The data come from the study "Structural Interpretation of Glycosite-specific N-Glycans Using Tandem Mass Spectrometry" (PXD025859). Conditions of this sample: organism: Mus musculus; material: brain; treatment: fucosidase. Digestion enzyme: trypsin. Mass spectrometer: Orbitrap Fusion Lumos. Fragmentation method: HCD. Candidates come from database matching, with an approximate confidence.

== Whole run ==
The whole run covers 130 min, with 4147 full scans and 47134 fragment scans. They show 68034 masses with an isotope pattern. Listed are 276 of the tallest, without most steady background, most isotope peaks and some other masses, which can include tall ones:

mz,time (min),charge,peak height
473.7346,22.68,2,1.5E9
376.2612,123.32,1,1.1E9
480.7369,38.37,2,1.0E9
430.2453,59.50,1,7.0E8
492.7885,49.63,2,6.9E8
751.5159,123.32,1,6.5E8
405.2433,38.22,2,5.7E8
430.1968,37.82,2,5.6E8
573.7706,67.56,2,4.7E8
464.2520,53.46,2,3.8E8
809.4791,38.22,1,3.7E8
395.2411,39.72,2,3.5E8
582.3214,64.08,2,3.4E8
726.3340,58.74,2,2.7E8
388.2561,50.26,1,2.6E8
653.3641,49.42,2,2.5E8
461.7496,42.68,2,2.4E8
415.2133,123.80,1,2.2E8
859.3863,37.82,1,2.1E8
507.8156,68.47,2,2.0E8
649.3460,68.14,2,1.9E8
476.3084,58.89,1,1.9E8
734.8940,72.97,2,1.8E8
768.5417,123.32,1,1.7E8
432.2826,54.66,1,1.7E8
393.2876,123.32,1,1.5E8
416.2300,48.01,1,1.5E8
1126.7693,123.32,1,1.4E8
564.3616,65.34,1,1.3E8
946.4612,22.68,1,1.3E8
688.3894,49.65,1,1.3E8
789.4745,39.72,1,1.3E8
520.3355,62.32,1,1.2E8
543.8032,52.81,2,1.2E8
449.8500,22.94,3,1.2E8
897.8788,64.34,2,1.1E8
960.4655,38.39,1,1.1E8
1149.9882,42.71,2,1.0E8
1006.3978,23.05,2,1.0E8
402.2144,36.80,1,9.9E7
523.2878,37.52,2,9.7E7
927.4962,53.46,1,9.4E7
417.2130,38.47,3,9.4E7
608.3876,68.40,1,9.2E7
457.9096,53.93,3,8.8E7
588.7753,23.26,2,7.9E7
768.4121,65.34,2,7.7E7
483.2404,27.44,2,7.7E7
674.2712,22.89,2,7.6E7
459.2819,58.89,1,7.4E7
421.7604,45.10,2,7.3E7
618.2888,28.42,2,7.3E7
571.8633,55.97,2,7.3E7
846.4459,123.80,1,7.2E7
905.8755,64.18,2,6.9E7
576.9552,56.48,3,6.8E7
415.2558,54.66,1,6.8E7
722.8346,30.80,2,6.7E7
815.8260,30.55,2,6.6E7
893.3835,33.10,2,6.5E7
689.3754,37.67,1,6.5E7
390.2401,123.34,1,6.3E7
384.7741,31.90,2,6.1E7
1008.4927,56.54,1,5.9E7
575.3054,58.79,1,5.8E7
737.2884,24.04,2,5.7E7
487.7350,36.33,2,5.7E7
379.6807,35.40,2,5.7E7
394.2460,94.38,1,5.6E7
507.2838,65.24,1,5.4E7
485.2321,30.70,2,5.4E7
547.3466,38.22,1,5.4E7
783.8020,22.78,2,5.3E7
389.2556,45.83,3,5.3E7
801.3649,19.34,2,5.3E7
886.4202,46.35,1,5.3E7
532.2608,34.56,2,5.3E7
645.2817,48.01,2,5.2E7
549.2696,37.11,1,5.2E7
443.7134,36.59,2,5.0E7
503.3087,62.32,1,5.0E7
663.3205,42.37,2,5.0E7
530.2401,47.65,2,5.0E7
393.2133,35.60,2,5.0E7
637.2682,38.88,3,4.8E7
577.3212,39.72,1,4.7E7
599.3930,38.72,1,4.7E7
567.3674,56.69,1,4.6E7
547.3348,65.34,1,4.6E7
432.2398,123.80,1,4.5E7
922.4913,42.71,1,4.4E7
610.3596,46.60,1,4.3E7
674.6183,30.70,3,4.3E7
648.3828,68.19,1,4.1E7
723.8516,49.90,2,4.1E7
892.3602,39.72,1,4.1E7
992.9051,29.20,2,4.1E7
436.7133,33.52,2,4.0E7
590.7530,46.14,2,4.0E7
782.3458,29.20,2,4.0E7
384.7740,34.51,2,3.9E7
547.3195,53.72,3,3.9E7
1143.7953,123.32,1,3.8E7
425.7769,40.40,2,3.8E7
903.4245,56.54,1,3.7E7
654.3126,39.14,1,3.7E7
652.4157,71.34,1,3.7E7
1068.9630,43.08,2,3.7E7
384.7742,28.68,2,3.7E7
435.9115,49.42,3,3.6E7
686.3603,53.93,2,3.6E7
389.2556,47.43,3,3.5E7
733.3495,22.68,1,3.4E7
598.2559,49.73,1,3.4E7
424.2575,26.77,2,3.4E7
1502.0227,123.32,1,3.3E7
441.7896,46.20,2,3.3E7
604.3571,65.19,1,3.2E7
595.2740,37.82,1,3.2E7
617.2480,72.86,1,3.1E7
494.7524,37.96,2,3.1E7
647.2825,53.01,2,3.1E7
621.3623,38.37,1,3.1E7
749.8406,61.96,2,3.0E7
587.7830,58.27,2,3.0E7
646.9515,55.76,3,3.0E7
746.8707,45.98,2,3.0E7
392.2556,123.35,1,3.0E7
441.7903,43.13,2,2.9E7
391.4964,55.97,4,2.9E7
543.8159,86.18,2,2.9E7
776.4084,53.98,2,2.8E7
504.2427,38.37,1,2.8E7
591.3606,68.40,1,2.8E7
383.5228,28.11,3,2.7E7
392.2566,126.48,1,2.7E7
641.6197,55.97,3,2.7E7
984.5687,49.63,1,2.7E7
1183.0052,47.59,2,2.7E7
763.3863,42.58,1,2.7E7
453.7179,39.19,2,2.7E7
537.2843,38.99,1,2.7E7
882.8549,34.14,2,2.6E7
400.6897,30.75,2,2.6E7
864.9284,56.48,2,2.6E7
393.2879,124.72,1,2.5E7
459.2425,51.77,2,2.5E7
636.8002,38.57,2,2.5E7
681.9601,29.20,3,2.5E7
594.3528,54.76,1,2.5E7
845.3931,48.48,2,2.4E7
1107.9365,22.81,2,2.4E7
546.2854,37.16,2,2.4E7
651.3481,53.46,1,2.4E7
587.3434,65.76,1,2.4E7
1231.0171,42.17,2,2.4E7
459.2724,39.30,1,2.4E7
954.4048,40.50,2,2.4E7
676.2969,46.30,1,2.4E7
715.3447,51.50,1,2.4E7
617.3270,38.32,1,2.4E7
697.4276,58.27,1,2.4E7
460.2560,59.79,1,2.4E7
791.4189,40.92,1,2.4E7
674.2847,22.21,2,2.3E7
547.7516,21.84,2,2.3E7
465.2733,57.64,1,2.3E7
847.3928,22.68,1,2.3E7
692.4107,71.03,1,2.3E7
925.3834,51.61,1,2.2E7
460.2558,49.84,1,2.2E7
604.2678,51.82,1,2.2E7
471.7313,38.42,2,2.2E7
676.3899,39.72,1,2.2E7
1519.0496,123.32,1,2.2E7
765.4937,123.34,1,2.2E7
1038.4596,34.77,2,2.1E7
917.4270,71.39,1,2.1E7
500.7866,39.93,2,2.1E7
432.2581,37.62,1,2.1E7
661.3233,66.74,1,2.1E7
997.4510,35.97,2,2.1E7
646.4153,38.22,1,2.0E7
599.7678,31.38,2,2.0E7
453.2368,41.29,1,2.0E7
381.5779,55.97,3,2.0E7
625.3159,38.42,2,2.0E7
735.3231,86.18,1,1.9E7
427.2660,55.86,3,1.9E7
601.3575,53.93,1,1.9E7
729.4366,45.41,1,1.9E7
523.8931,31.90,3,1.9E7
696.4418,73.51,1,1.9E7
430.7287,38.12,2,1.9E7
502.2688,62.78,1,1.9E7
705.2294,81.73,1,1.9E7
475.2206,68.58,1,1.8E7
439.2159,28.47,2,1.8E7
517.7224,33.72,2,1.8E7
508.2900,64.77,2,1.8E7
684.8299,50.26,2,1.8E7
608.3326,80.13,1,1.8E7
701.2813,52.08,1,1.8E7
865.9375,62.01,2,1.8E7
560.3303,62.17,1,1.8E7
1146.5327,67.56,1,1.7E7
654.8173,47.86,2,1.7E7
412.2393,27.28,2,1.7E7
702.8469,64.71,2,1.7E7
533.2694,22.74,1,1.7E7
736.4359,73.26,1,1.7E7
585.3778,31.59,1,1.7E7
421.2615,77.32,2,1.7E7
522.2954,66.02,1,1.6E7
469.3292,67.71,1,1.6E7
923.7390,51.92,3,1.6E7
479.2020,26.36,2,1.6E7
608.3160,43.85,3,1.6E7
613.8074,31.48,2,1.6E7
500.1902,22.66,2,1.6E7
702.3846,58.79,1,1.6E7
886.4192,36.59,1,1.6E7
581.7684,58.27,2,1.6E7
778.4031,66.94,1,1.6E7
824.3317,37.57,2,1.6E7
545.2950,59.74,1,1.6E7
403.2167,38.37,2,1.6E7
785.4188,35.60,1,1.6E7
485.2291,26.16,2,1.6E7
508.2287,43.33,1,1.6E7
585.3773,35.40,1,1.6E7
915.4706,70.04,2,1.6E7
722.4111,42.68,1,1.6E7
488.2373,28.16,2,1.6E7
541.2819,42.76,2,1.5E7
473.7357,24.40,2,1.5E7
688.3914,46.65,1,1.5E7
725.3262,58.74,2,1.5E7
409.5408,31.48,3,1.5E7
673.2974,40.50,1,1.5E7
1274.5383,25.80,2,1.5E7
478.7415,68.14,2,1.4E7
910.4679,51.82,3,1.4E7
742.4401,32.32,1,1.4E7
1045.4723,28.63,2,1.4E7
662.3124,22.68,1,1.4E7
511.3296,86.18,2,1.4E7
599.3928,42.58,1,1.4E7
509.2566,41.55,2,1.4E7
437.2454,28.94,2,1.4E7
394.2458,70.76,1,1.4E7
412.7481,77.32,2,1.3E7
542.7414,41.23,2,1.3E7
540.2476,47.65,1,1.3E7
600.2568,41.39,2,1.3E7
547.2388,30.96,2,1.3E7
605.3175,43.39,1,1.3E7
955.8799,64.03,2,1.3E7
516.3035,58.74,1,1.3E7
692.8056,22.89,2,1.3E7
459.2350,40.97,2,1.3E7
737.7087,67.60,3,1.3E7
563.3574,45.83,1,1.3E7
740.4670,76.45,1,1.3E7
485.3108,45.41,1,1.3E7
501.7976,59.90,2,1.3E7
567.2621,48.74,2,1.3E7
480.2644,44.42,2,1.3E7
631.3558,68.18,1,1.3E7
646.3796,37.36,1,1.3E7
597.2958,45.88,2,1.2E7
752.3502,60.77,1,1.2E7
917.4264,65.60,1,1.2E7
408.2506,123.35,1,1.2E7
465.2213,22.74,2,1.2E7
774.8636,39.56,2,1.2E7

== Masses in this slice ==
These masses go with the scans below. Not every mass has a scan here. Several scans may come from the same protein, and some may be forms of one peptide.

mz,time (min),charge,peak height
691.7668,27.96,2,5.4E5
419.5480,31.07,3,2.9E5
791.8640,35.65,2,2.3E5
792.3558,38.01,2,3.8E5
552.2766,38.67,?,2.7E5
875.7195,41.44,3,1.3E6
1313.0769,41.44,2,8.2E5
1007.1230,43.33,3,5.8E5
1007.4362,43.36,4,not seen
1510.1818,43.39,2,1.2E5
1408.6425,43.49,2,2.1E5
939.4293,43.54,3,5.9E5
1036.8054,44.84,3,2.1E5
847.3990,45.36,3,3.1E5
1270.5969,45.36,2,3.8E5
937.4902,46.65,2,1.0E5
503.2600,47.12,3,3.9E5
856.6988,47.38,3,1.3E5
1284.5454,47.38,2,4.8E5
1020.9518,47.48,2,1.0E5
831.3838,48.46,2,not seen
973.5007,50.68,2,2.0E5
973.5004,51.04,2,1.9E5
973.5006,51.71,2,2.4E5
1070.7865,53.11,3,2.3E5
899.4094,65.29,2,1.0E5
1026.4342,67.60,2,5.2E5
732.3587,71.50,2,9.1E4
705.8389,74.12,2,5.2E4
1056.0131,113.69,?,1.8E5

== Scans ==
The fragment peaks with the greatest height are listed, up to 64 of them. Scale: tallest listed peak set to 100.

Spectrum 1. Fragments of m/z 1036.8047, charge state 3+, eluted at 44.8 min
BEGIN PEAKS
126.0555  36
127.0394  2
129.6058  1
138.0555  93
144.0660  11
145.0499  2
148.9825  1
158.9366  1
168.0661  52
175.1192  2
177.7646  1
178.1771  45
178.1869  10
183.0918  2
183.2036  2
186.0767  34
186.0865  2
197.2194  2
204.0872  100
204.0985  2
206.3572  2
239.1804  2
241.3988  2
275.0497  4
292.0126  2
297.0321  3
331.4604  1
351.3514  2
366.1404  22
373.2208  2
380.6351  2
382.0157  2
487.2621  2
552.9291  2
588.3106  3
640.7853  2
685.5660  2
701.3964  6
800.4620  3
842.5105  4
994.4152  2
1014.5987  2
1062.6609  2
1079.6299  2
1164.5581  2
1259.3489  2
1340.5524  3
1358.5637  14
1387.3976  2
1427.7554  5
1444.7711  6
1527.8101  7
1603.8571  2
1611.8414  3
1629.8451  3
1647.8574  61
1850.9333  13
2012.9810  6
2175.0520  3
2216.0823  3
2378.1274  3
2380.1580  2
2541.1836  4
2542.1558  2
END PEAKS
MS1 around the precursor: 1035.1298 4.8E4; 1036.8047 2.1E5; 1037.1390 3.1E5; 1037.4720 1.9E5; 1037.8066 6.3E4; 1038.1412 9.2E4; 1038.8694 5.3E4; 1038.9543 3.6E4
Likeliest peptide: AN(+1663.61)STGTLVITNPTR
Reliability: probable, 90%
Lower-ranked matches: none in contention
Peak labels:
ox HexNAc fragment	138.0555
ox HexNAc fragment	144.0660
ox HexNAc-2H2O	168.0661
y1	175.1192
ox HexNAc-H2O	186.0767
b2	186.0865
ox HexNAc	204.0872
ox HexHexNAc	366.1404
y3	373.2208
y4	487.2621
y5	588.3106
y6	701.3964
y7	800.4620
y9	1014.5987
Y0	1444.7711
Y1	1647.8574
Y2	1850.9333
Y3	2012.9810
Y4	2175.0520

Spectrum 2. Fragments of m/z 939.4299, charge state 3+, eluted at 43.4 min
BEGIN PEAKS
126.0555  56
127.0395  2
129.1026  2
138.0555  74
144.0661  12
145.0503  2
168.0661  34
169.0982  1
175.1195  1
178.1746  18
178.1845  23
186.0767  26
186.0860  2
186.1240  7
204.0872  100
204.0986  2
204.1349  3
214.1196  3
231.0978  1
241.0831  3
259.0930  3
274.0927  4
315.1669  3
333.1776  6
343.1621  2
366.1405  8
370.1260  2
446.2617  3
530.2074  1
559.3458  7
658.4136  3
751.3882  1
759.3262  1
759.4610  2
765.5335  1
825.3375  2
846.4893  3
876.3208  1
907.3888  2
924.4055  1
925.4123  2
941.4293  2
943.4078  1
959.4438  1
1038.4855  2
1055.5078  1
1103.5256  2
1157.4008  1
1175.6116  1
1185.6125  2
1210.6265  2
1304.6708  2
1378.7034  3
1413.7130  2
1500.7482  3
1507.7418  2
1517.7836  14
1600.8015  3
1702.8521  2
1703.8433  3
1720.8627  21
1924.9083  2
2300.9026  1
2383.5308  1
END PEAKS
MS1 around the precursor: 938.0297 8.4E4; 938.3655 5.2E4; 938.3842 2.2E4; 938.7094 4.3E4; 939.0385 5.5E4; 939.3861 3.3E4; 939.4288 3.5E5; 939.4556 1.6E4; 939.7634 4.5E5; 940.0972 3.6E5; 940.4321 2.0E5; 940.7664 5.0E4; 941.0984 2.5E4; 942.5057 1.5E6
Likeliest peptide: NVETNNSTVLIEGK and an N-glycan of composition HexNAc4Hex3 (+1298.476 Da), position not fixed by the fragments
Reliability: probable, 90%
Lower-ranked matches: none in contention
Peak labels:
y1-H2O	129.1026
ox HexNAc fragment	138.0555
ox HexNAc fragment	144.0661
ox HexNAc-2H2O	168.0661
ox HexNAc-H2O	186.0767
a2	186.1240
ox HexNAc	204.0872
y2	204.1349
b2	214.1196
internal ET	231.0978
a3	315.1669
y3	333.1776
b3	343.1621
ox HexHexNAc	366.1405
y4	446.2617
y5	559.3458
y6	658.4136
b7	759.3262
y7	759.4610
y8	846.4893
b9-H2O	941.4293
b9	959.4438
b10-NH3	1055.5078
b11	1185.6125
y12	1304.6708
Y0	1517.7836
Y1	1720.8627

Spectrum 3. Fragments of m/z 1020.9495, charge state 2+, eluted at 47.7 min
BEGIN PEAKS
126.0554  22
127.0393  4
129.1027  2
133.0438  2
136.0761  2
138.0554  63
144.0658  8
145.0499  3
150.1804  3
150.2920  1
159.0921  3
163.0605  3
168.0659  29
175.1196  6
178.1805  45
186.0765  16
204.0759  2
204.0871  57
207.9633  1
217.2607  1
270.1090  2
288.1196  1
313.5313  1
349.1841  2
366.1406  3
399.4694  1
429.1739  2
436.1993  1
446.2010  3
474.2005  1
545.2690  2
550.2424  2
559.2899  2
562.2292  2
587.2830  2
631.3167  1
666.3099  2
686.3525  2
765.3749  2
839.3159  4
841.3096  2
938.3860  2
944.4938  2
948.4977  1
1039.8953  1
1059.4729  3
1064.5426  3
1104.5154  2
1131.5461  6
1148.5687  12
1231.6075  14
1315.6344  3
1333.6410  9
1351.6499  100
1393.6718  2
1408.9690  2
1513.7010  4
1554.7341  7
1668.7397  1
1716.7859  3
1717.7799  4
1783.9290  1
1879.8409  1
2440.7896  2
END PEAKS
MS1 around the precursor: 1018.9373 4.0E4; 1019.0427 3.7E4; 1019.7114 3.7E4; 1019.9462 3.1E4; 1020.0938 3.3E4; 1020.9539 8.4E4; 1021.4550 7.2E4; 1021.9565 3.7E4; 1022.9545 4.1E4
Likeliest peptide: GTEWLVN(+892.32)SSR
Reliability: probable, 90%
Lower-ranked matches: none in contention
Peak labels:
ox HexNAc fragment	138.0554
ox HexNAc fragment	144.0658
immonium W	159.0921
ox HexNAc-2H2O	168.0659
y1	175.1196
ox HexNAc-H2O	186.0765
ox HexNAc	204.0871
b3-H2O	270.1090
b3	288.1196
y3	349.1841
ox HexHexNAc	366.1406
y4-NH3	446.2010
b4	474.2005
y5-NH3	545.2690
a5	559.2899
b5	587.2830
b6	686.3525
Y0	1148.5687
Y1	1351.6499
Y2	1554.7341
Y3	1716.7859
Y3 iso1	1717.7799

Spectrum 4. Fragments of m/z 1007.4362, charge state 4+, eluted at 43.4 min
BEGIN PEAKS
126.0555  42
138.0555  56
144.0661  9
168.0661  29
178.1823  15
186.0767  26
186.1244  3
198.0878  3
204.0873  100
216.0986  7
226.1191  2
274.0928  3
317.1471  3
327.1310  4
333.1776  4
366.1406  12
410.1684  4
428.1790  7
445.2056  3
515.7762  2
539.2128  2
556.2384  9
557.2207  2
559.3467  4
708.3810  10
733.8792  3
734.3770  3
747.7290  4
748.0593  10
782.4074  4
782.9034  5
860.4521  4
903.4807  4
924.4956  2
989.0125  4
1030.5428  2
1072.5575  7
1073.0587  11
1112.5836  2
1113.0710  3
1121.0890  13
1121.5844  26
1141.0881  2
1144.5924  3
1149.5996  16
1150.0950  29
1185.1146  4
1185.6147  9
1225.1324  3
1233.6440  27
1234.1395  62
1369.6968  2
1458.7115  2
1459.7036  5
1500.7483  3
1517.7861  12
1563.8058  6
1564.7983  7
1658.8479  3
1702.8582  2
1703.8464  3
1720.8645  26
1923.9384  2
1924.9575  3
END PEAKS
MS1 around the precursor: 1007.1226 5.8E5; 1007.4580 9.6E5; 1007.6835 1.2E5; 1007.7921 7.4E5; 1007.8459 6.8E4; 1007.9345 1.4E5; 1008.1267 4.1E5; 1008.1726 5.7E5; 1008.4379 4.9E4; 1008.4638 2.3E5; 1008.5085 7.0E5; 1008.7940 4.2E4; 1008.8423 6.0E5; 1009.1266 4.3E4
Likeliest peptide: unidentified

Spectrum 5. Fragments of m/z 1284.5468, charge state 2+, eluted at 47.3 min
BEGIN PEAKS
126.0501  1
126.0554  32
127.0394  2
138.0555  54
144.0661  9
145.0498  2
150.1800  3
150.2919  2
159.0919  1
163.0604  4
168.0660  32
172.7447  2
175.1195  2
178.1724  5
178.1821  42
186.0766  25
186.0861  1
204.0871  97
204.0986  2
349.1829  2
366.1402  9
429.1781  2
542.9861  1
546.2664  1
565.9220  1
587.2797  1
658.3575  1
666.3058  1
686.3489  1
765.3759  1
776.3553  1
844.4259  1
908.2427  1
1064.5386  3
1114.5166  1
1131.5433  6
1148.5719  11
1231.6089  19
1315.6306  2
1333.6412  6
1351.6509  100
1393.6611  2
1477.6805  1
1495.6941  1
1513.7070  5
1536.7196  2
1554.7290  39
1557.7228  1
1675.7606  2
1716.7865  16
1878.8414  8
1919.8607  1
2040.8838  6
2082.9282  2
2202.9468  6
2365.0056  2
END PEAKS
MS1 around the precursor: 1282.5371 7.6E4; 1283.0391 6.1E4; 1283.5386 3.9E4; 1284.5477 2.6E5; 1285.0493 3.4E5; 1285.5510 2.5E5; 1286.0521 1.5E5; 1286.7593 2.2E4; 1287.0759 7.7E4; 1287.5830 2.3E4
Likeliest peptide: GTEWLVN(+1419.50)SSR
Reliability: probable, 90%
Lower-ranked matches: none in contention
Peak labels:
ox HexNAc fragment	138.0555
ox HexNAc fragment	144.0661
immonium W	159.0919
ox HexNAc-2H2O	168.0660
y1	175.1195
ox HexNAc-H2O	186.0766
ox HexNAc	204.0871
y3	349.1829
ox HexHexNAc	366.1402
b5	587.2797
y6-NH3	658.3575
b6	686.3489
y7-NH3	844.4259
Y0	1148.5719
Y1	1351.6509
Y2	1554.7290
Y3	1716.7865
Y4	1878.8414
Y5	2040.8838

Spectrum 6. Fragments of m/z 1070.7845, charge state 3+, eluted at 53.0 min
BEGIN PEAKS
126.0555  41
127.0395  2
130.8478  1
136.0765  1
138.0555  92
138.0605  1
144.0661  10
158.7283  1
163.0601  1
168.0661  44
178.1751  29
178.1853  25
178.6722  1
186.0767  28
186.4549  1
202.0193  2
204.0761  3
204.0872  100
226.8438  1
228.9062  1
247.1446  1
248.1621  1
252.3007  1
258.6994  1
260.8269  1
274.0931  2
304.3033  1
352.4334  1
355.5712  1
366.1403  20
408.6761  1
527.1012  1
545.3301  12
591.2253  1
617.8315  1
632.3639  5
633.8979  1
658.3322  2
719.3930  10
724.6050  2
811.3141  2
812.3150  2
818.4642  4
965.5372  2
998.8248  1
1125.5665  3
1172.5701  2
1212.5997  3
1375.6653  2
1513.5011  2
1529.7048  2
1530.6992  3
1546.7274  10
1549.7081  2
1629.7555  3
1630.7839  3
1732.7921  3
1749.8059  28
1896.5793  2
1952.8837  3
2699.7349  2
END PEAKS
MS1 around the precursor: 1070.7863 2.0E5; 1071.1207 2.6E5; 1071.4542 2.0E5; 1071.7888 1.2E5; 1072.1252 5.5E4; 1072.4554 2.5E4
Likeliest peptide: GN(+1663.61)YSC(+57.02)FVSSPSITK
Reliability: probable, 90%
Lower-ranked matches: none in contention
Peak labels:
immonium Y	136.0765
ox HexNAc fragment	138.0555
ox HexNAc fragment	144.0661
ox HexNAc-2H2O	168.0661
ox HexNAc-H2O	186.0767
ox HexNAc	204.0872
internal FV	247.1446
y2	248.1621
ox HexHexNAc	366.1403
y5	545.3301
y6	632.3639
y7	719.3930
b7-NH3	811.3141
y8	818.4642
y9	965.5372
y10	1125.5665
y11	1212.5997
y12	1375.6653
Y0	1546.7274
Y1	1749.8059
Y2	1952.8837

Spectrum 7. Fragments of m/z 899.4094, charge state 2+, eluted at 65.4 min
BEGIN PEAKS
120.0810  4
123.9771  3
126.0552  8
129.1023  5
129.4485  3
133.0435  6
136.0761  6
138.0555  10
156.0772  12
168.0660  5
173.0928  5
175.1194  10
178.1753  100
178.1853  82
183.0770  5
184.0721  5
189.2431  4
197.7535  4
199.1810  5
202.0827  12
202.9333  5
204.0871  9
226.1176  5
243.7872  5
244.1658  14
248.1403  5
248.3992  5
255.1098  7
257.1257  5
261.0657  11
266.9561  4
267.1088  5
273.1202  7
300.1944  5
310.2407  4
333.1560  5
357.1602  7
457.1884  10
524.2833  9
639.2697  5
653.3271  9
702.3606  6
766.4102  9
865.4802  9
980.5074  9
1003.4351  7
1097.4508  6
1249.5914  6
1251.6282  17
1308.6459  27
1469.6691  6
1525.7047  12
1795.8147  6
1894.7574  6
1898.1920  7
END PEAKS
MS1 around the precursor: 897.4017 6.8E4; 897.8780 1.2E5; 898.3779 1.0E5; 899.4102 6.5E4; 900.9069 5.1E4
Likeliest peptide: NSAGC(+57.02)GPSSDVIETFTR
Reliability: secure, 99%
Lower-ranked matches: none in contention
Peak labels:
immonium F	120.0810
immonium C(cam)	133.0435
y1	175.1194
b2-H2O	184.0721
b2	202.0827
b3-H2O	255.1098
b3	273.1202
y4	524.2833
y5	653.3271
y6	766.4102
y7	865.4802
y8	980.5074
y11	1251.6282
y12	1308.6459
y14	1525.7047

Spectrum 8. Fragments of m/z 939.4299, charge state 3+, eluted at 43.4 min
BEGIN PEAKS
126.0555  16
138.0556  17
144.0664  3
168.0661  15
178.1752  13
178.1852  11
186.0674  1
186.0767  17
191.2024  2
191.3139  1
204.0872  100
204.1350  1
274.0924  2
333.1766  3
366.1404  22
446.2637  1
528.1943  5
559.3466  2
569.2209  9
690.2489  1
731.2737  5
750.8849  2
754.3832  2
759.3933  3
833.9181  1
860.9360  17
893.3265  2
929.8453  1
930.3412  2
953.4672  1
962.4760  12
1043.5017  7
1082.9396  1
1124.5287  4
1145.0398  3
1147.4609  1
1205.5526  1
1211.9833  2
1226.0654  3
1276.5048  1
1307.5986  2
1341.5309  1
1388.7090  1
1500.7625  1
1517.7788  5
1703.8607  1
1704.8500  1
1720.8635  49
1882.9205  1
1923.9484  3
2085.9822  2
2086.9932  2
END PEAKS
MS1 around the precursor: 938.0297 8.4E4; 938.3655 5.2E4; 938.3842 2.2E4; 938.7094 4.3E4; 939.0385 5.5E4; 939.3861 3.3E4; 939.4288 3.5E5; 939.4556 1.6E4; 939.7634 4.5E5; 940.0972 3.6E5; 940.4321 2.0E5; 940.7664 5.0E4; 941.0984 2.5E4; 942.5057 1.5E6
Likeliest peptide: NVETNNSTVLIEGK, carrying an N-glycan of composition HexNAc4Hex3 (+1298.476 Da) at an undetermined site
Reliability: probable, 90%
Lower-ranked matches: none in contention
Peak labels:
ox HexNAc fragment	138.0556
ox HexNAc fragment	144.0664
ox HexNAc-2H2O	168.0661
ox HexNAc-H2O	186.0767
ox HexNAc	204.0872
y2	204.1350
y3	333.1766
ox HexHexNAc	366.1404
y4	446.2637
ox Hex2HexNAc	528.1943
y5	559.3466
Y0²⁺	759.3933
Y1²⁺	860.9360
Y2²⁺	962.4760
Y3²⁺	1043.5017
Y4²⁺	1124.5287
Y5²⁺	1205.5526
Y0	1517.7788
Y1	1720.8635
Y2	1923.9484
Y3	2085.9822
Y3 iso1	2086.9932

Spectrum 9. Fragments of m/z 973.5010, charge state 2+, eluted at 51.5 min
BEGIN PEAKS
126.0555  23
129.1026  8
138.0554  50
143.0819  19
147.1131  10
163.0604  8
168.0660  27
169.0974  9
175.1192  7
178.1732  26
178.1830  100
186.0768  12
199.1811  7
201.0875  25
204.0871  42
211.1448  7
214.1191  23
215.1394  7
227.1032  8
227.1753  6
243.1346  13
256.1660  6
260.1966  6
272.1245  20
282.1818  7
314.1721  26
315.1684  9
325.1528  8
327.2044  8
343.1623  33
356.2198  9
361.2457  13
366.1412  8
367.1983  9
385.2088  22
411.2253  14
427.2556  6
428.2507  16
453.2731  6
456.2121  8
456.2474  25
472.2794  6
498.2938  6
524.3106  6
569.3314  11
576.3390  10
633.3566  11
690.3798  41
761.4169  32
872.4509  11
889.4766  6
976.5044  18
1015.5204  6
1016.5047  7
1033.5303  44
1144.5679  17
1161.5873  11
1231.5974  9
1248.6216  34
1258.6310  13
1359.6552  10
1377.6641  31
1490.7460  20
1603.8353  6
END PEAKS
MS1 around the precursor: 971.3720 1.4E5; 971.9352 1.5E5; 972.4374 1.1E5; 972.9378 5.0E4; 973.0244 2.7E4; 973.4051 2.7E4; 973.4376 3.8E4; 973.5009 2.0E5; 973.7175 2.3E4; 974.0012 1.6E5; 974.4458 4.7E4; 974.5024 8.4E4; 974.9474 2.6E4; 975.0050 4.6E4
Likeliest peptide: AAAELLQ(+0.98)SQGSQAGGSQTLK
Reliability: secure, 99%
Lower-ranked matches: none in contention
Peak labels:
y1-H2O	129.1026
b2	143.0819
y1	147.1131
internal LL-CO	199.1811
internal AE	201.0875
b3	214.1191
internal TL	215.1394
internal LL	227.1753
internal EL	243.1346
y2	260.1966
internal AAE	272.1245
internal AEL	314.1721
a4	315.1684
b4-H2O	325.1528
b4	343.1623
internal ELL	356.2198
y3	361.2457
internal AAEL	385.2088
internal AELL	427.2556
a5	428.2507
b5	456.2474
y4-NH3	472.2794
b6	569.3314
y5	576.3390
y6	633.3566
y7	690.3798
y8	761.4169
y9-NH3	872.4509
y9	889.4766
y10	976.5044
y11-H2O	1015.5204
y11-NH3	1016.5047
y11	1033.5303
y12-NH3	1144.5679
y12	1161.5873
y13-NH3	1231.5974
y13	1248.6216
y14-H2O	1359.6552
y14	1377.6641
y15	1490.7460
y16	1603.8353

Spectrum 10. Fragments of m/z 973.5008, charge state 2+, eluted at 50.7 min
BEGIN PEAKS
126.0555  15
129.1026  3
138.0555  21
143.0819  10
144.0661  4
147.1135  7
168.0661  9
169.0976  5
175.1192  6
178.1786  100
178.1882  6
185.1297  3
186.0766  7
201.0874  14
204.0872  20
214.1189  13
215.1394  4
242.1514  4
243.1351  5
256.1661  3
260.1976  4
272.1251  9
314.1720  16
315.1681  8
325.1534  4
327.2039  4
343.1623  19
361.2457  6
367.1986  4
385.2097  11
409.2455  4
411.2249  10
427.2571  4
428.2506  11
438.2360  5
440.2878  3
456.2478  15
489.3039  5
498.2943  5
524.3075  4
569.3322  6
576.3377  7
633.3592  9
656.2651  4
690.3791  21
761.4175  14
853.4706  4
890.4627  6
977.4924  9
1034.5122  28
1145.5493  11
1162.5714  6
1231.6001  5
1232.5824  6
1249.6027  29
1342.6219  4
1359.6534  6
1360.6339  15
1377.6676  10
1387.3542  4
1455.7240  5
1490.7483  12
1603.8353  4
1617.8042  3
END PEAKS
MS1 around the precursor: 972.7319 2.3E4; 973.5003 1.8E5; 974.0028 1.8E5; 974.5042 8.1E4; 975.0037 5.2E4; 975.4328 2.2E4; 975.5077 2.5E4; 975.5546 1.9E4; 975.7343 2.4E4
Same precursor as scan 9. A modification may sit on another residue here, which would move the fragments between the two sites. Recurring here: that scan's y3, y5, y6, y7, y8, y14, y15 and y16.
Likeliest peptide: AAAELLQSQGSQ(+0.98)AGGSQTLK
Reliability: secure, 99%
Lower-ranked matches: none in contention
Peak labels:
y1-H2O	129.1026
b2	143.0819
y1	147.1135
internal AE	201.0874
b3	214.1189
internal TL	215.1394
internal LQ	242.1514
internal EL	243.1351
y2	260.1976
internal AAE	272.1251
internal AEL	314.1720
a4	315.1681
b4-H2O	325.1534
b4	343.1623
y3	361.2457
internal AAEL	385.2097
internal AELL	427.2571
a5	428.2506
b5-H2O	438.2360
b5	456.2478
y4	489.3039
b6	569.3322
y5	576.3377
y6	633.3592
y7	690.3791
y8	761.4175
y9	890.4627
y10	977.4924
y11	1034.5122
y12-NH3	1145.5493
y12	1162.5714
y13-H2O	1231.6001
y13-NH3	1232.5824
y13	1249.6027
y14-H2O	1359.6534
y14-NH3	1360.6339
y14	1377.6676
y15	1490.7483
y16	1603.8353

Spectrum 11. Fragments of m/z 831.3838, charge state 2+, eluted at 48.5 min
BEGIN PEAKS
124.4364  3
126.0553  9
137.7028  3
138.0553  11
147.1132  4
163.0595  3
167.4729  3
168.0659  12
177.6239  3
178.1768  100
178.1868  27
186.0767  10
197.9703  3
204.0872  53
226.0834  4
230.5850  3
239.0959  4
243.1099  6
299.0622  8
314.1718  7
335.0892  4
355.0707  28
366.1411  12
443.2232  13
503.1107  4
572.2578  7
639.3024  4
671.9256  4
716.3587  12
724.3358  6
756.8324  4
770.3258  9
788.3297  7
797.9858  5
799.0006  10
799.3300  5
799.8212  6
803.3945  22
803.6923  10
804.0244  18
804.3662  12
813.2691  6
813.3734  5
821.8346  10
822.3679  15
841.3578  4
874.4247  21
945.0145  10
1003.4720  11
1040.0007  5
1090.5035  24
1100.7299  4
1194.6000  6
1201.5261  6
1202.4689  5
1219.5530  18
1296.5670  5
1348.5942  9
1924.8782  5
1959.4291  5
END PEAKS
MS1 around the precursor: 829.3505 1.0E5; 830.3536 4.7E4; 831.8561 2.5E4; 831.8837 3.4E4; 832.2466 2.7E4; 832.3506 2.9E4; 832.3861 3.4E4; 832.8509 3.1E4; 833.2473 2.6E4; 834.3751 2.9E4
Likeliest peptide: VDVEESEASSSVSISH
Reliability: secure, 99%
Lower-ranked matches: none in contention
Peak labels:
y2	243.1099
b3	314.1718
y4	443.2232
b5	572.2578
y7	716.3587
y14²⁺	724.3358
b7-H2O	770.3258
b7	788.3297
y8	803.3945
p-H2O²⁺	822.3679
b8-H2O	841.3578
y9	874.4247
y10	1003.4720
y11	1090.5035
b12-H2O	1201.5261
b12	1219.5530
y13	1348.5942

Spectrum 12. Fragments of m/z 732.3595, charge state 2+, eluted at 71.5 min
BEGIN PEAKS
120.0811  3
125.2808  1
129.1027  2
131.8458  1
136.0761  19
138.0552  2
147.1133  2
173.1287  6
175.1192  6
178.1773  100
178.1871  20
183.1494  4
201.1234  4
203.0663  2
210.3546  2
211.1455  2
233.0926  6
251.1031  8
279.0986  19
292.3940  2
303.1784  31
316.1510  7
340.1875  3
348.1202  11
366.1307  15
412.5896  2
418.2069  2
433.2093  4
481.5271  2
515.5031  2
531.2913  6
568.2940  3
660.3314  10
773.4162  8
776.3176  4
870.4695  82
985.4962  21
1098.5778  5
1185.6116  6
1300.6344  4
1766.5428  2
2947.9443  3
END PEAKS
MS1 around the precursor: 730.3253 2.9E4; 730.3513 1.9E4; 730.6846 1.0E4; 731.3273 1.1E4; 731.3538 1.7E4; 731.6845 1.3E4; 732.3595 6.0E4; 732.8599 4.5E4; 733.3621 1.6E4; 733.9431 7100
Likeliest peptide: YDSLDPLELDQR
Reliability: secure, 99%
Lower-ranked matches: none in contention
Peak labels:
immonium Y	136.0761
internal SL-CO	173.1287
y1	175.1192
internal PL-CO	183.1494
internal SL	201.1234
internal DS	203.0663
internal PL	211.1455
a2	251.1031
b2	279.0986
y2	303.1784
internal DSL	316.1510
internal PLE	340.1875
b3-H2O	348.1202
b3	366.1307
y3	418.2069
y4	531.2913
y5	660.3314
y6	773.4162
y7	870.4695
y8	985.4962
y9	1098.5778
y10	1185.6116
y11	1300.6344

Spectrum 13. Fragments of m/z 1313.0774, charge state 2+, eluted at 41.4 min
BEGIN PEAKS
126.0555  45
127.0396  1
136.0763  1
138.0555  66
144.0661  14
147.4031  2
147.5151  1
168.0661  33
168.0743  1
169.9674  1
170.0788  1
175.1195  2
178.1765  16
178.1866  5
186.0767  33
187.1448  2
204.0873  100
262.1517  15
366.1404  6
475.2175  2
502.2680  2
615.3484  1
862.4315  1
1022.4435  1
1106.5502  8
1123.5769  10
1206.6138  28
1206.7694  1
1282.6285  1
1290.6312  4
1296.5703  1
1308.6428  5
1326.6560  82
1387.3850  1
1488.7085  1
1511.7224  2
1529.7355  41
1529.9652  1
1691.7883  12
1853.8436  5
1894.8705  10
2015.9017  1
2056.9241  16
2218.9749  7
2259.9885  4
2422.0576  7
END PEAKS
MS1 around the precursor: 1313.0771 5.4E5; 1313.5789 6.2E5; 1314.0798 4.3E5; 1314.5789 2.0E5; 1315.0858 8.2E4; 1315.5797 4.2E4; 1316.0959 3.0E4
Likeliest peptide: LAYATIN(+1501.56)DSR
Reliability: probable, 90%
Lower-ranked matches: none in contention
Peak labels:
immonium Y	136.0763
ox HexNAc fragment	138.0555
ox HexNAc fragment	144.0661
ox HexNAc-2H2O	168.0661
y1	175.1195
ox HexNAc-H2O	186.0767
ox HexNAc	204.0873
y2	262.1517
ox HexHexNAc	366.1404
b5-H2O	502.2680
b6-H2O	615.3484
b8	862.4315
Y0	1123.5769
Y1	1326.6560
Y2	1529.7355
Y3	1691.7883
Y4	1853.8436
Y5	2015.9017

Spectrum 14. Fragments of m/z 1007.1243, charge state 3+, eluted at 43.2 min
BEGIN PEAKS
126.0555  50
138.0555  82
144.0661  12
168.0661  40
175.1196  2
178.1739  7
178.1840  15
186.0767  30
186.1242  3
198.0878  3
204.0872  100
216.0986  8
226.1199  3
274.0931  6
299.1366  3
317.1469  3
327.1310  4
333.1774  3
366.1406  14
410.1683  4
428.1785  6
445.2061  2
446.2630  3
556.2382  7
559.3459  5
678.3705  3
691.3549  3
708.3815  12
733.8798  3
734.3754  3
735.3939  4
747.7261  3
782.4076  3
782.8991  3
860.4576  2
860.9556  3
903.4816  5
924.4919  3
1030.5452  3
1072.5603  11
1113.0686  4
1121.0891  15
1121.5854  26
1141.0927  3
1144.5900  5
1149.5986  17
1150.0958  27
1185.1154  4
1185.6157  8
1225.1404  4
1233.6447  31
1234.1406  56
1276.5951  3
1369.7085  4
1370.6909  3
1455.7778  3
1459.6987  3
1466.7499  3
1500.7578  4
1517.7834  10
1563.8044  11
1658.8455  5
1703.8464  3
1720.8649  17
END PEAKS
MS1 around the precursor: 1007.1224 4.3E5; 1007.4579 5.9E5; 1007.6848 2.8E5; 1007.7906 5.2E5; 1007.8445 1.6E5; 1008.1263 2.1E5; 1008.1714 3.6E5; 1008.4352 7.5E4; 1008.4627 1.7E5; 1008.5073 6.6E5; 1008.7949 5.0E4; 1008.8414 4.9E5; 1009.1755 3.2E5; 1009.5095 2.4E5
Likeliest peptide: NVETNNSTVLIEGK, glycosylated (about 1502 Da of glycan, composition uncertain)
Reliability: probable, 90%
Lower-ranked matches: none in contention
Peak labels:
ox HexNAc fragment	138.0555
ox HexNAc fragment	144.0661
ox HexNAc-2H2O	168.0661
ox HexNAc-H2O	186.0767
a2	186.1242
internal TN-H2O	198.0878
ox HexNAc	204.0872
internal TN	216.0986
y3	333.1774
ox HexHexNAc	366.1406
y4	446.2630
y5	559.3459
b11	1185.6157
Y0	1517.7834
Y1	1720.8649

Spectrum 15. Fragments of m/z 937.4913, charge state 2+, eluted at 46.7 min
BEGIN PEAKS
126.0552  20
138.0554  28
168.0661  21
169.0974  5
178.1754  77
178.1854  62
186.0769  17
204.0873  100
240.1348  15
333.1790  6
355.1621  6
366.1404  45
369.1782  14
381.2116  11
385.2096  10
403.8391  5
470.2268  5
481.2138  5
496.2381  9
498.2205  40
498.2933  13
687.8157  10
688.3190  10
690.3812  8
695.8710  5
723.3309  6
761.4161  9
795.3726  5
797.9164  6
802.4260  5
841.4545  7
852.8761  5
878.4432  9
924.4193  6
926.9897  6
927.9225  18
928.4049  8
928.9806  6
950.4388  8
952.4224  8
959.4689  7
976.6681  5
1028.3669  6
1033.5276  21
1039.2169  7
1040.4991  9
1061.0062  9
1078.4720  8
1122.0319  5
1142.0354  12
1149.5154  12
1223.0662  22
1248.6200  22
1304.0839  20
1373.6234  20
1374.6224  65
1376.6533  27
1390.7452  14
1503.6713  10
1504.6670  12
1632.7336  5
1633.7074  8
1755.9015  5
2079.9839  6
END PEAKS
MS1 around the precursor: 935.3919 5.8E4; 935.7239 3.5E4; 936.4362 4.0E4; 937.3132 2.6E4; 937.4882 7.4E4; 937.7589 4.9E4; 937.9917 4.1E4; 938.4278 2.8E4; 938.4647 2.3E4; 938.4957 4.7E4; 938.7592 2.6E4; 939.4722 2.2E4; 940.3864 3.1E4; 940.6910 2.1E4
Relative to scan 9, this peptide measures about 72.02 Da lighter. Recurring here: scan 9's y7, y8, y11 and y13.
Likeliest peptide: AAELLQSQGSQAGGSQTLK
Reliability: probable, 85%
Lower-ranked matches: none in contention
Peak labels:
b4	385.2096
b5	498.2933
y7	690.3812
y8	761.4161
p-NH3²⁺	928.9806
y11	1033.5276
y13	1248.6200

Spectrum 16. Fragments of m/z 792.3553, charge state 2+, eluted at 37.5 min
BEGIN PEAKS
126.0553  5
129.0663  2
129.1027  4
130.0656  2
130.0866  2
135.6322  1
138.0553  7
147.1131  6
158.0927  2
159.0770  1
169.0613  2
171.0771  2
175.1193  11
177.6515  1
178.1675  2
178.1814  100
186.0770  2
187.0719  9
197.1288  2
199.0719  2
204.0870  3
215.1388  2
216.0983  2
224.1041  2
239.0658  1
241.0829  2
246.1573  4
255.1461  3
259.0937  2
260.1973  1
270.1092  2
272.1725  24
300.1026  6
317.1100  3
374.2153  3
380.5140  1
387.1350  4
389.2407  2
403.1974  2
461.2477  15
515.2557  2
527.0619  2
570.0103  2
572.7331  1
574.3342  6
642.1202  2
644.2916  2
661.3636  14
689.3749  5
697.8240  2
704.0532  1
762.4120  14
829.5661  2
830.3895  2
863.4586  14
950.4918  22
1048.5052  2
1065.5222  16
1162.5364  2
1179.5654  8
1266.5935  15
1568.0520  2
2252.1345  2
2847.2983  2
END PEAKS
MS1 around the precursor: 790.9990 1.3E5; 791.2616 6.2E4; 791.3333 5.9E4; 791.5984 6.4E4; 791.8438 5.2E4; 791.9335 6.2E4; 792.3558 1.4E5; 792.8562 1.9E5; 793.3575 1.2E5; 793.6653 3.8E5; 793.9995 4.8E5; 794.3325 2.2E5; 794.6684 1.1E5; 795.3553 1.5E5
Likeliest peptide: EGMSNN(+0.98)STTSISQAR
Reliability: secure, 99%
Lower-ranked matches: none in contention
Peak labels:
y1-NH3	158.0927
a2	159.0770
b2-H2O	169.0613
y1	175.1193
b2	187.0719
internal SQ	216.0983
y2	246.1573
b3-H2O	300.1026
internal SNN(+0.98)	317.1100
y3	374.2153
b4-H2O	387.1350
y4	461.2477
y5	574.3342
y6	661.3636
y7	762.4120
y8	863.4586
y9	950.4918
y10	1065.5222
y11-NH3	1162.5364
y11	1179.5654
y12	1266.5935

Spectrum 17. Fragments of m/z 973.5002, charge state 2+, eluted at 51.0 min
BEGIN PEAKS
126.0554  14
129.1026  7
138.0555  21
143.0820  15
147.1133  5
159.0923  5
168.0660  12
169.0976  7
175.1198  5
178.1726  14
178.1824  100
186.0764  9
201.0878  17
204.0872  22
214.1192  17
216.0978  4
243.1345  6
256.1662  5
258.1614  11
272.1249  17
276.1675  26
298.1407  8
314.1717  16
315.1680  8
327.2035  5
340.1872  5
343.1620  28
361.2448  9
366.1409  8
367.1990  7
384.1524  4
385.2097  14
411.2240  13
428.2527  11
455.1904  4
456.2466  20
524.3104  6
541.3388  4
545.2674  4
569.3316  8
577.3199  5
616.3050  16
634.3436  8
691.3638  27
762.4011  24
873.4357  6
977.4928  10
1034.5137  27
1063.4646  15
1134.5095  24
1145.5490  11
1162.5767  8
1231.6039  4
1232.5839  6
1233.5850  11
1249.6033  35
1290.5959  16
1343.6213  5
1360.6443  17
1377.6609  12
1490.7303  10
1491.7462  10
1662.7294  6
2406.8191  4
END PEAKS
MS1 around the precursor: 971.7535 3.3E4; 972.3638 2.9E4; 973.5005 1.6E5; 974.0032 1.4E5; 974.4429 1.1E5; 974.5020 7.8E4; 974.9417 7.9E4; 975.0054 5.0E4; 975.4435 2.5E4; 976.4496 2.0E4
The same precursor as scan 10 and at about the same time. A modification may sit on another residue here, which would move the fragments between the two sites. The peaks in common include scan 10's b6, y1, y3, y10, y11, y12, y13 and y14.
Likeliest peptide: AAAELLQSQGSQAGGSQ(+0.98)TLK
Reliability: secure, 98%
Lower-ranked matches: none in contention
Peak labels:
y1-H2O	129.1026
b2	143.0820
y1	147.1133
b3	214.1192
internal AAE	272.1249
internal AEL	314.1717
a4	315.1680
b4	343.1620
y3	361.2448
internal AAEL	385.2097
a5	428.2527
b5	456.2466
a6	541.3388
b6	569.3316
y5	577.3199
y13-H2O²⁺	616.3050
y6	634.3436
y7	691.3638
y8	762.4011
y9-NH3	873.4357
y10	977.4928
y11	1034.5137
y12-NH3	1145.5490
y12	1162.5767
y13-H2O	1231.6039
y13-NH3	1232.5839
y13	1249.6033
y14-NH3	1360.6443
y14	1377.6609

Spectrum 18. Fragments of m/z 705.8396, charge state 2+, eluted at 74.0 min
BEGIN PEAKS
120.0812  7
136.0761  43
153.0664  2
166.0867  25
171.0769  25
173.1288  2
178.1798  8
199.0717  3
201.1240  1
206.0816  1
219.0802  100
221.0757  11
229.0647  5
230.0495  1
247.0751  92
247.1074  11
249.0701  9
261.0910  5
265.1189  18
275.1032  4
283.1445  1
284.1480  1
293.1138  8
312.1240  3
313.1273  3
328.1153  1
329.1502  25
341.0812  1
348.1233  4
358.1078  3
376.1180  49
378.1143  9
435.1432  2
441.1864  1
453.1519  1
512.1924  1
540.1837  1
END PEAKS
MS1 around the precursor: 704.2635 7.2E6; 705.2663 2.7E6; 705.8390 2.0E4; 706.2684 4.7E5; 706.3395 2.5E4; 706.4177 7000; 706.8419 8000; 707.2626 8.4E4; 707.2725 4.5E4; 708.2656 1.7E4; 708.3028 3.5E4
Likeliest peptide: TVLSLFDEDEDK
Reliability: uncertain, 60%
Lower-ranked matches: none in contention
Peak labels:
immonium F	120.0812
a2	173.1288
b2	201.1240

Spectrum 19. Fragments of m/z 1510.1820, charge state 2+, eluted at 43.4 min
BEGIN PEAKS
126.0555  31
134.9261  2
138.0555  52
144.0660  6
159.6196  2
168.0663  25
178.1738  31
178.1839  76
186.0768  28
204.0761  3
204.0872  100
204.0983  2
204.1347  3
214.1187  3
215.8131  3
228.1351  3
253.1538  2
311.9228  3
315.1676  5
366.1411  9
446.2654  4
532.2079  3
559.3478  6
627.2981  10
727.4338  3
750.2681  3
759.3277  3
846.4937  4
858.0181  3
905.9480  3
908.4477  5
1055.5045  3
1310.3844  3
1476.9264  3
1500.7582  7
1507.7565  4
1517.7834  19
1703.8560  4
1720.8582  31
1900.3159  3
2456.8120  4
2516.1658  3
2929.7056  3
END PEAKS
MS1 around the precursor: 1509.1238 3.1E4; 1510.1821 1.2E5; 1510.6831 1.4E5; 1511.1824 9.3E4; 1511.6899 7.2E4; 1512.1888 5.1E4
Likeliest peptide: NVETNNSTVLIEGK and an N-glycan of composition HexNAc5Hex3 (+1501.555 Da), position not fixed by the fragments
Reliability: probable, 90%
Lower-ranked matches: none in contention
Peak labels:
ox HexNAc fragment	138.0555
ox HexNAc fragment	144.0660
ox HexNAc-2H2O	168.0663
ox HexNAc-H2O	186.0768
ox HexNAc	204.0872
y2	204.1347
b2	214.1187
a3	315.1676
ox HexHexNAc	366.1411
y4	446.2654
y5	559.3478
b7	759.3277
y8	846.4937
b10-NH3	1055.5045
Y0	1517.7834
Y1	1720.8582

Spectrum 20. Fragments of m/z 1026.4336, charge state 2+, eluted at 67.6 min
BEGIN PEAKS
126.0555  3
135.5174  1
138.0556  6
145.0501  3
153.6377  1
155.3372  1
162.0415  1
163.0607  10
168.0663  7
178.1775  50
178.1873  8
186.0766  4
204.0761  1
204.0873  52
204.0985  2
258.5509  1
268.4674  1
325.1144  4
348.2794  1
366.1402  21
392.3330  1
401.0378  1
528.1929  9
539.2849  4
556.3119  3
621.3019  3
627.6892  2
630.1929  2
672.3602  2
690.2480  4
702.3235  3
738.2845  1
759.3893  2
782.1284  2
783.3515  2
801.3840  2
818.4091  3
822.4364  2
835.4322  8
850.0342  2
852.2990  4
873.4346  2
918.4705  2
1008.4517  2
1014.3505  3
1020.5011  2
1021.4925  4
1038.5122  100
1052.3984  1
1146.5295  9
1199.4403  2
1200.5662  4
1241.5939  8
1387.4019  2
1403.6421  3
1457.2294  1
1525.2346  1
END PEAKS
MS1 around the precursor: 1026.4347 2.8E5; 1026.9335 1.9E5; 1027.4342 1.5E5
Likeliest peptide: KM(+15.99)TN(+1054.37)SC(+57.02)LK
Reliability: probable, 90%
Lower-ranked matches: none in contention
Peak labels:
ox HexNAc fragment	138.0556
ox HexNAc-2H2O	168.0663
ox HexNAc-H2O	186.0766
ox HexNAc	204.0873
ox HexHexNAc	366.1402
ox Hex2HexNAc	528.1929
y5	621.3019
Y2²⁺	702.3235
b6	738.2845
Y3²⁺	783.3515
Y1	1200.5662
Y2	1403.6421

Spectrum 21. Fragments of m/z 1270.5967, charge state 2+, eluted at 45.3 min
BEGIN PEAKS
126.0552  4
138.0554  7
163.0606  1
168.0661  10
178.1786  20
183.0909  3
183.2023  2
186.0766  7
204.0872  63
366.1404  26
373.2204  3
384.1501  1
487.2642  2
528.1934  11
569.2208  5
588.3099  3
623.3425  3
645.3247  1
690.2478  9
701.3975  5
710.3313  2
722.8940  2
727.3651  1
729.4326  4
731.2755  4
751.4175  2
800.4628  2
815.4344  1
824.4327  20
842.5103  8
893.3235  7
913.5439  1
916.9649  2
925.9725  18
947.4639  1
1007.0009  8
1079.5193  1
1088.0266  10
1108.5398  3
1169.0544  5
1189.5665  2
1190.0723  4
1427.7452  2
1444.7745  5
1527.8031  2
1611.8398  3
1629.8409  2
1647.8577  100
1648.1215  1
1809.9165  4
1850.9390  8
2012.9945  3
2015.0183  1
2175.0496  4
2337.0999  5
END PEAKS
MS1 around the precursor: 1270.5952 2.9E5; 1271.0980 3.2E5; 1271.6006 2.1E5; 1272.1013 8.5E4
Likeliest peptide: AN(+1095.40)STGTLVITNPTR
Reliability: probable, 90%
Lower-ranked matches: none in contention
Peak labels:
ox HexNAc fragment	138.0554
ox HexNAc-2H2O	168.0661
ox HexNAc-H2O	186.0766
ox HexNAc	204.0872
ox HexHexNAc	366.1404
y3	373.2204
y4	487.2642
ox Hex2HexNAc	528.1934
y5	588.3099
b7	645.3247
y6	701.3975
Y0²⁺	722.8940
b8-NH3	727.3651
y7	800.4628
Y1²⁺	824.4327
y8	913.5439
Y2²⁺	925.9725
Y3²⁺	1007.0009
Y4²⁺	1088.0266
Y5²⁺	1169.0544
Y0	1444.7745
Y1	1647.8577
Y2	1850.9390
Y3	2012.9945
Y4	2175.0496
Y5	2337.0999

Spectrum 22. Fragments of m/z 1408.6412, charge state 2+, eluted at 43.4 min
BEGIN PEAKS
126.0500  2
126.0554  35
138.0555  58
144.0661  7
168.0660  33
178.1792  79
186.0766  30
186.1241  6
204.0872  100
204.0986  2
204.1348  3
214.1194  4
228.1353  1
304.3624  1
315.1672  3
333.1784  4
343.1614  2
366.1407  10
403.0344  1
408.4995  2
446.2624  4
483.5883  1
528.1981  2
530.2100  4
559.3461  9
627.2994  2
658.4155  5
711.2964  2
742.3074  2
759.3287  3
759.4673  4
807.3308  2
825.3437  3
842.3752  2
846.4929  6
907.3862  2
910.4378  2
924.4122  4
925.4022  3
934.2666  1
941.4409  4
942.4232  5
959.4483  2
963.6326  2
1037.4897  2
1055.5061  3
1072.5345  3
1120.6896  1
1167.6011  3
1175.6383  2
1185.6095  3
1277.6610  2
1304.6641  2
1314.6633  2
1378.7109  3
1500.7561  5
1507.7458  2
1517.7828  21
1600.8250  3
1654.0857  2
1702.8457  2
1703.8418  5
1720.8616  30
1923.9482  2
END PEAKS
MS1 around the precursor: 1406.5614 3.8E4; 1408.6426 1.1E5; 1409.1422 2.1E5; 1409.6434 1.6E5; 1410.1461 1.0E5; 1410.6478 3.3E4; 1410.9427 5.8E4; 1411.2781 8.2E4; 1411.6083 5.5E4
Likeliest peptide: NVETNNSTVLIEGK, carrying an N-glycan of composition HexNAc4Hex3 (+1298.476 Da) at an undetermined site
Reliability: probable, 90%
Lower-ranked matches: none in contention
Peak labels:
ox HexNAc fragment	138.0555
ox HexNAc fragment	144.0661
ox HexNAc-2H2O	168.0660
ox HexNAc-H2O	186.0766
a2	186.1241
ox HexNAc	204.0872
y2	204.1348
b2	214.1194
a3	315.1672
y3	333.1784
b3	343.1614
ox HexHexNAc	366.1407
y4	446.2624
ox Hex2HexNAc	528.1981
y5	559.3461
y6	658.4155
b7-NH3	742.3074
b7	759.3287
y7	759.4673
b8-H2O	842.3752
y8	846.4929
b9-H2O	941.4409
b9-NH3	942.4232
b9	959.4483
b10-NH3	1055.5061
b10	1072.5345
b11-H2O	1167.6011
y11	1175.6383
b11	1185.6095
y12	1304.6641
b12	1314.6633
Y0	1517.7828
Y1	1720.8616
Y2	1923.9482

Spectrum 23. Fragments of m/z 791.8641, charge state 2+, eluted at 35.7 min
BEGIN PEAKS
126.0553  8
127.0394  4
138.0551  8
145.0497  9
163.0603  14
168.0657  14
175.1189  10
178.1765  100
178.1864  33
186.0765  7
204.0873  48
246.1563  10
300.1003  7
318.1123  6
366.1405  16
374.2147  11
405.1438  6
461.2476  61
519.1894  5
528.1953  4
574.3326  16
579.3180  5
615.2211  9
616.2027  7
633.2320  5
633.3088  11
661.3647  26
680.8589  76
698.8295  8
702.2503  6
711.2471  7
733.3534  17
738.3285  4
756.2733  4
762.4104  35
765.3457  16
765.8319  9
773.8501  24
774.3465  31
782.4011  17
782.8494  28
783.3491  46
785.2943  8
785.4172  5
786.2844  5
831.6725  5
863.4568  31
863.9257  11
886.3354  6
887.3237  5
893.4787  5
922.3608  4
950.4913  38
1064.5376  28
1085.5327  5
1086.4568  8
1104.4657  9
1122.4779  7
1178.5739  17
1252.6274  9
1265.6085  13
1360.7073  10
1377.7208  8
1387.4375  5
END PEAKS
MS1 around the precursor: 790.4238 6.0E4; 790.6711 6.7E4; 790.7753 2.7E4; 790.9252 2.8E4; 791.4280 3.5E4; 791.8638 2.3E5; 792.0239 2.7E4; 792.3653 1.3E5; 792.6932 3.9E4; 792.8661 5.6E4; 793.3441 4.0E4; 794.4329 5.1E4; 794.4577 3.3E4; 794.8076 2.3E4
Compared with scan 16, the neutral mass is about 0.98 Da lighter. The peaks in common include scan 16's y2, y3, y4, y5, y6, y7, y8 and y9. Moved by the same mass: that scan's y10 to 1064.5376, y11 to 1178.5739, y12 to 1265.6085.
Likeliest peptide: EGMSNNSTTSISQAR
Reliability: secure, 99%
Lower-ranked matches: none in contention
Peak labels:
y1	175.1189
y2	246.1563
b3-H2O	300.1003
b3	318.1123
y3	374.2147
b4	405.1438
y4	461.2476
b5	519.1894
y5	574.3326
b6-H2O	615.2211
b6-NH3	616.2027
b6	633.2320
y12²⁺	633.3088
y6	661.3647
y13²⁺	698.8295
b7-H2O	702.2503
y7	762.4104
p-H2O²⁺	782.8494
p-NH3²⁺	783.3491
y8	863.4568
b9	922.3608
y9	950.4913
y10	1064.5376
b11-H2O	1104.4657
b11	1122.4779
y11	1178.5739
y12	1265.6085

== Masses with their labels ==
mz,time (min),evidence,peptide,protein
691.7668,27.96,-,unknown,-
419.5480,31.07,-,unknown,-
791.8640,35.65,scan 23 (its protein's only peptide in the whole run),EGMSNNSTTSISQAR,Gng4 (rests on one peptide)
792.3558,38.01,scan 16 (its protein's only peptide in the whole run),EGMSNN(+0.98)STTSISQAR,Gng4 (rests on one peptide)
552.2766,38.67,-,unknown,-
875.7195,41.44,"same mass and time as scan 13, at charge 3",LAYATIN(+1501.56)DSR,Dpp6
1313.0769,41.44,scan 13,LAYATIN(+1501.56)DSR,Dpp6
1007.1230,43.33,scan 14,"NVETNNSTVLIEGK, glycosylated (about 1502 Da of glycan, composition uncertain)",Dpp6
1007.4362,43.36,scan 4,unknown,-
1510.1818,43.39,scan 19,"NVETNNSTVLIEGK, carrying an N-glycan of composition HexNAc5Hex3 (+1501.555 Da) at an undetermined site",Dpp6
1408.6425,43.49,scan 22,"NVETNNSTVLIEGK and an N-glycan of composition HexNAc4Hex3 (+1298.476 Da), position not fixed by the fragments",Dpp6
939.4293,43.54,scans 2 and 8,"NVETNNSTVLIEGK, carrying an N-glycan of composition HexNAc4Hex3 (+1298.476 Da) at an undetermined site",Dpp6
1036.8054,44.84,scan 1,AN(+1663.61)STGTLVITNPTR,Cntn1
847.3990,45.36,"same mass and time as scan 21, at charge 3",AN(+1095.40)STGTLVITNPTR,Cntn1
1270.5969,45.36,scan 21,AN(+1095.40)STGTLVITNPTR,Cntn1
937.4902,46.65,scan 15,AAELLQSQGSQAGGSQTLK,Septin6
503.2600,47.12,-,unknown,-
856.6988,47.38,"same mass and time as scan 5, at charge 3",GTEWLVN(+1419.50)SSR,Cntn1
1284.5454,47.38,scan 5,GTEWLVN(+1419.50)SSR,Cntn1
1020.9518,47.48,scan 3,GTEWLVN(+892.32)SSR,Cntn1
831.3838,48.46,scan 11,VDVEESEASSSVSISH,Lmnb1
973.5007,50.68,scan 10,AAAELLQSQGSQ(+0.98)AGGSQTLK,Septin6
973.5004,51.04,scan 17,AAAELLQSQGSQAGGSQ(+0.98)TLK,Septin6
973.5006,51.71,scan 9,AAAELLQ(+0.98)SQGSQAGGSQTLK,Septin6
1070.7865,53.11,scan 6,GN(+1663.61)YSC(+57.02)FVSSPSITK,Cntn1
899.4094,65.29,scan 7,NSAGC(+57.02)GPSSDVIETFTR,Cntn1
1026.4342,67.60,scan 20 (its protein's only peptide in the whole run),KM(+15.99)TN(+1054.37)SC(+57.02)LK,Slfn14 (rests on one peptide)
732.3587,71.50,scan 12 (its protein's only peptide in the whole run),YDSLDPLELDQR,Akt2 (rests on one peptide)
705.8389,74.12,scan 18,TVLSLFDEDEDK (uncertain),"Washc2, if the peptide is right"
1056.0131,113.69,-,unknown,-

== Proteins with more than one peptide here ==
- Scans 1, 3, 5, 6, 7 and 21: 4 peptides of Contactin-1 (Cntn1, P12960). These scans cover residues 207-220, 451-460, 493-506 and 887-903 of its 1020 residues.
- Scans 2, 8, 13, 14, 19 and 22: 2 peptides of A-type potassium channel modulatory protein DPP6 (Dpp6, Q9Z218). These scans cover residues 108-121 and 252-261 of its 804 residues.
- Scans 9, 10, 15 and 17: 2 peptides of Septin-6 (Septin6, Q9R1T4). These scans cover residues 401-420 of its 434 residues.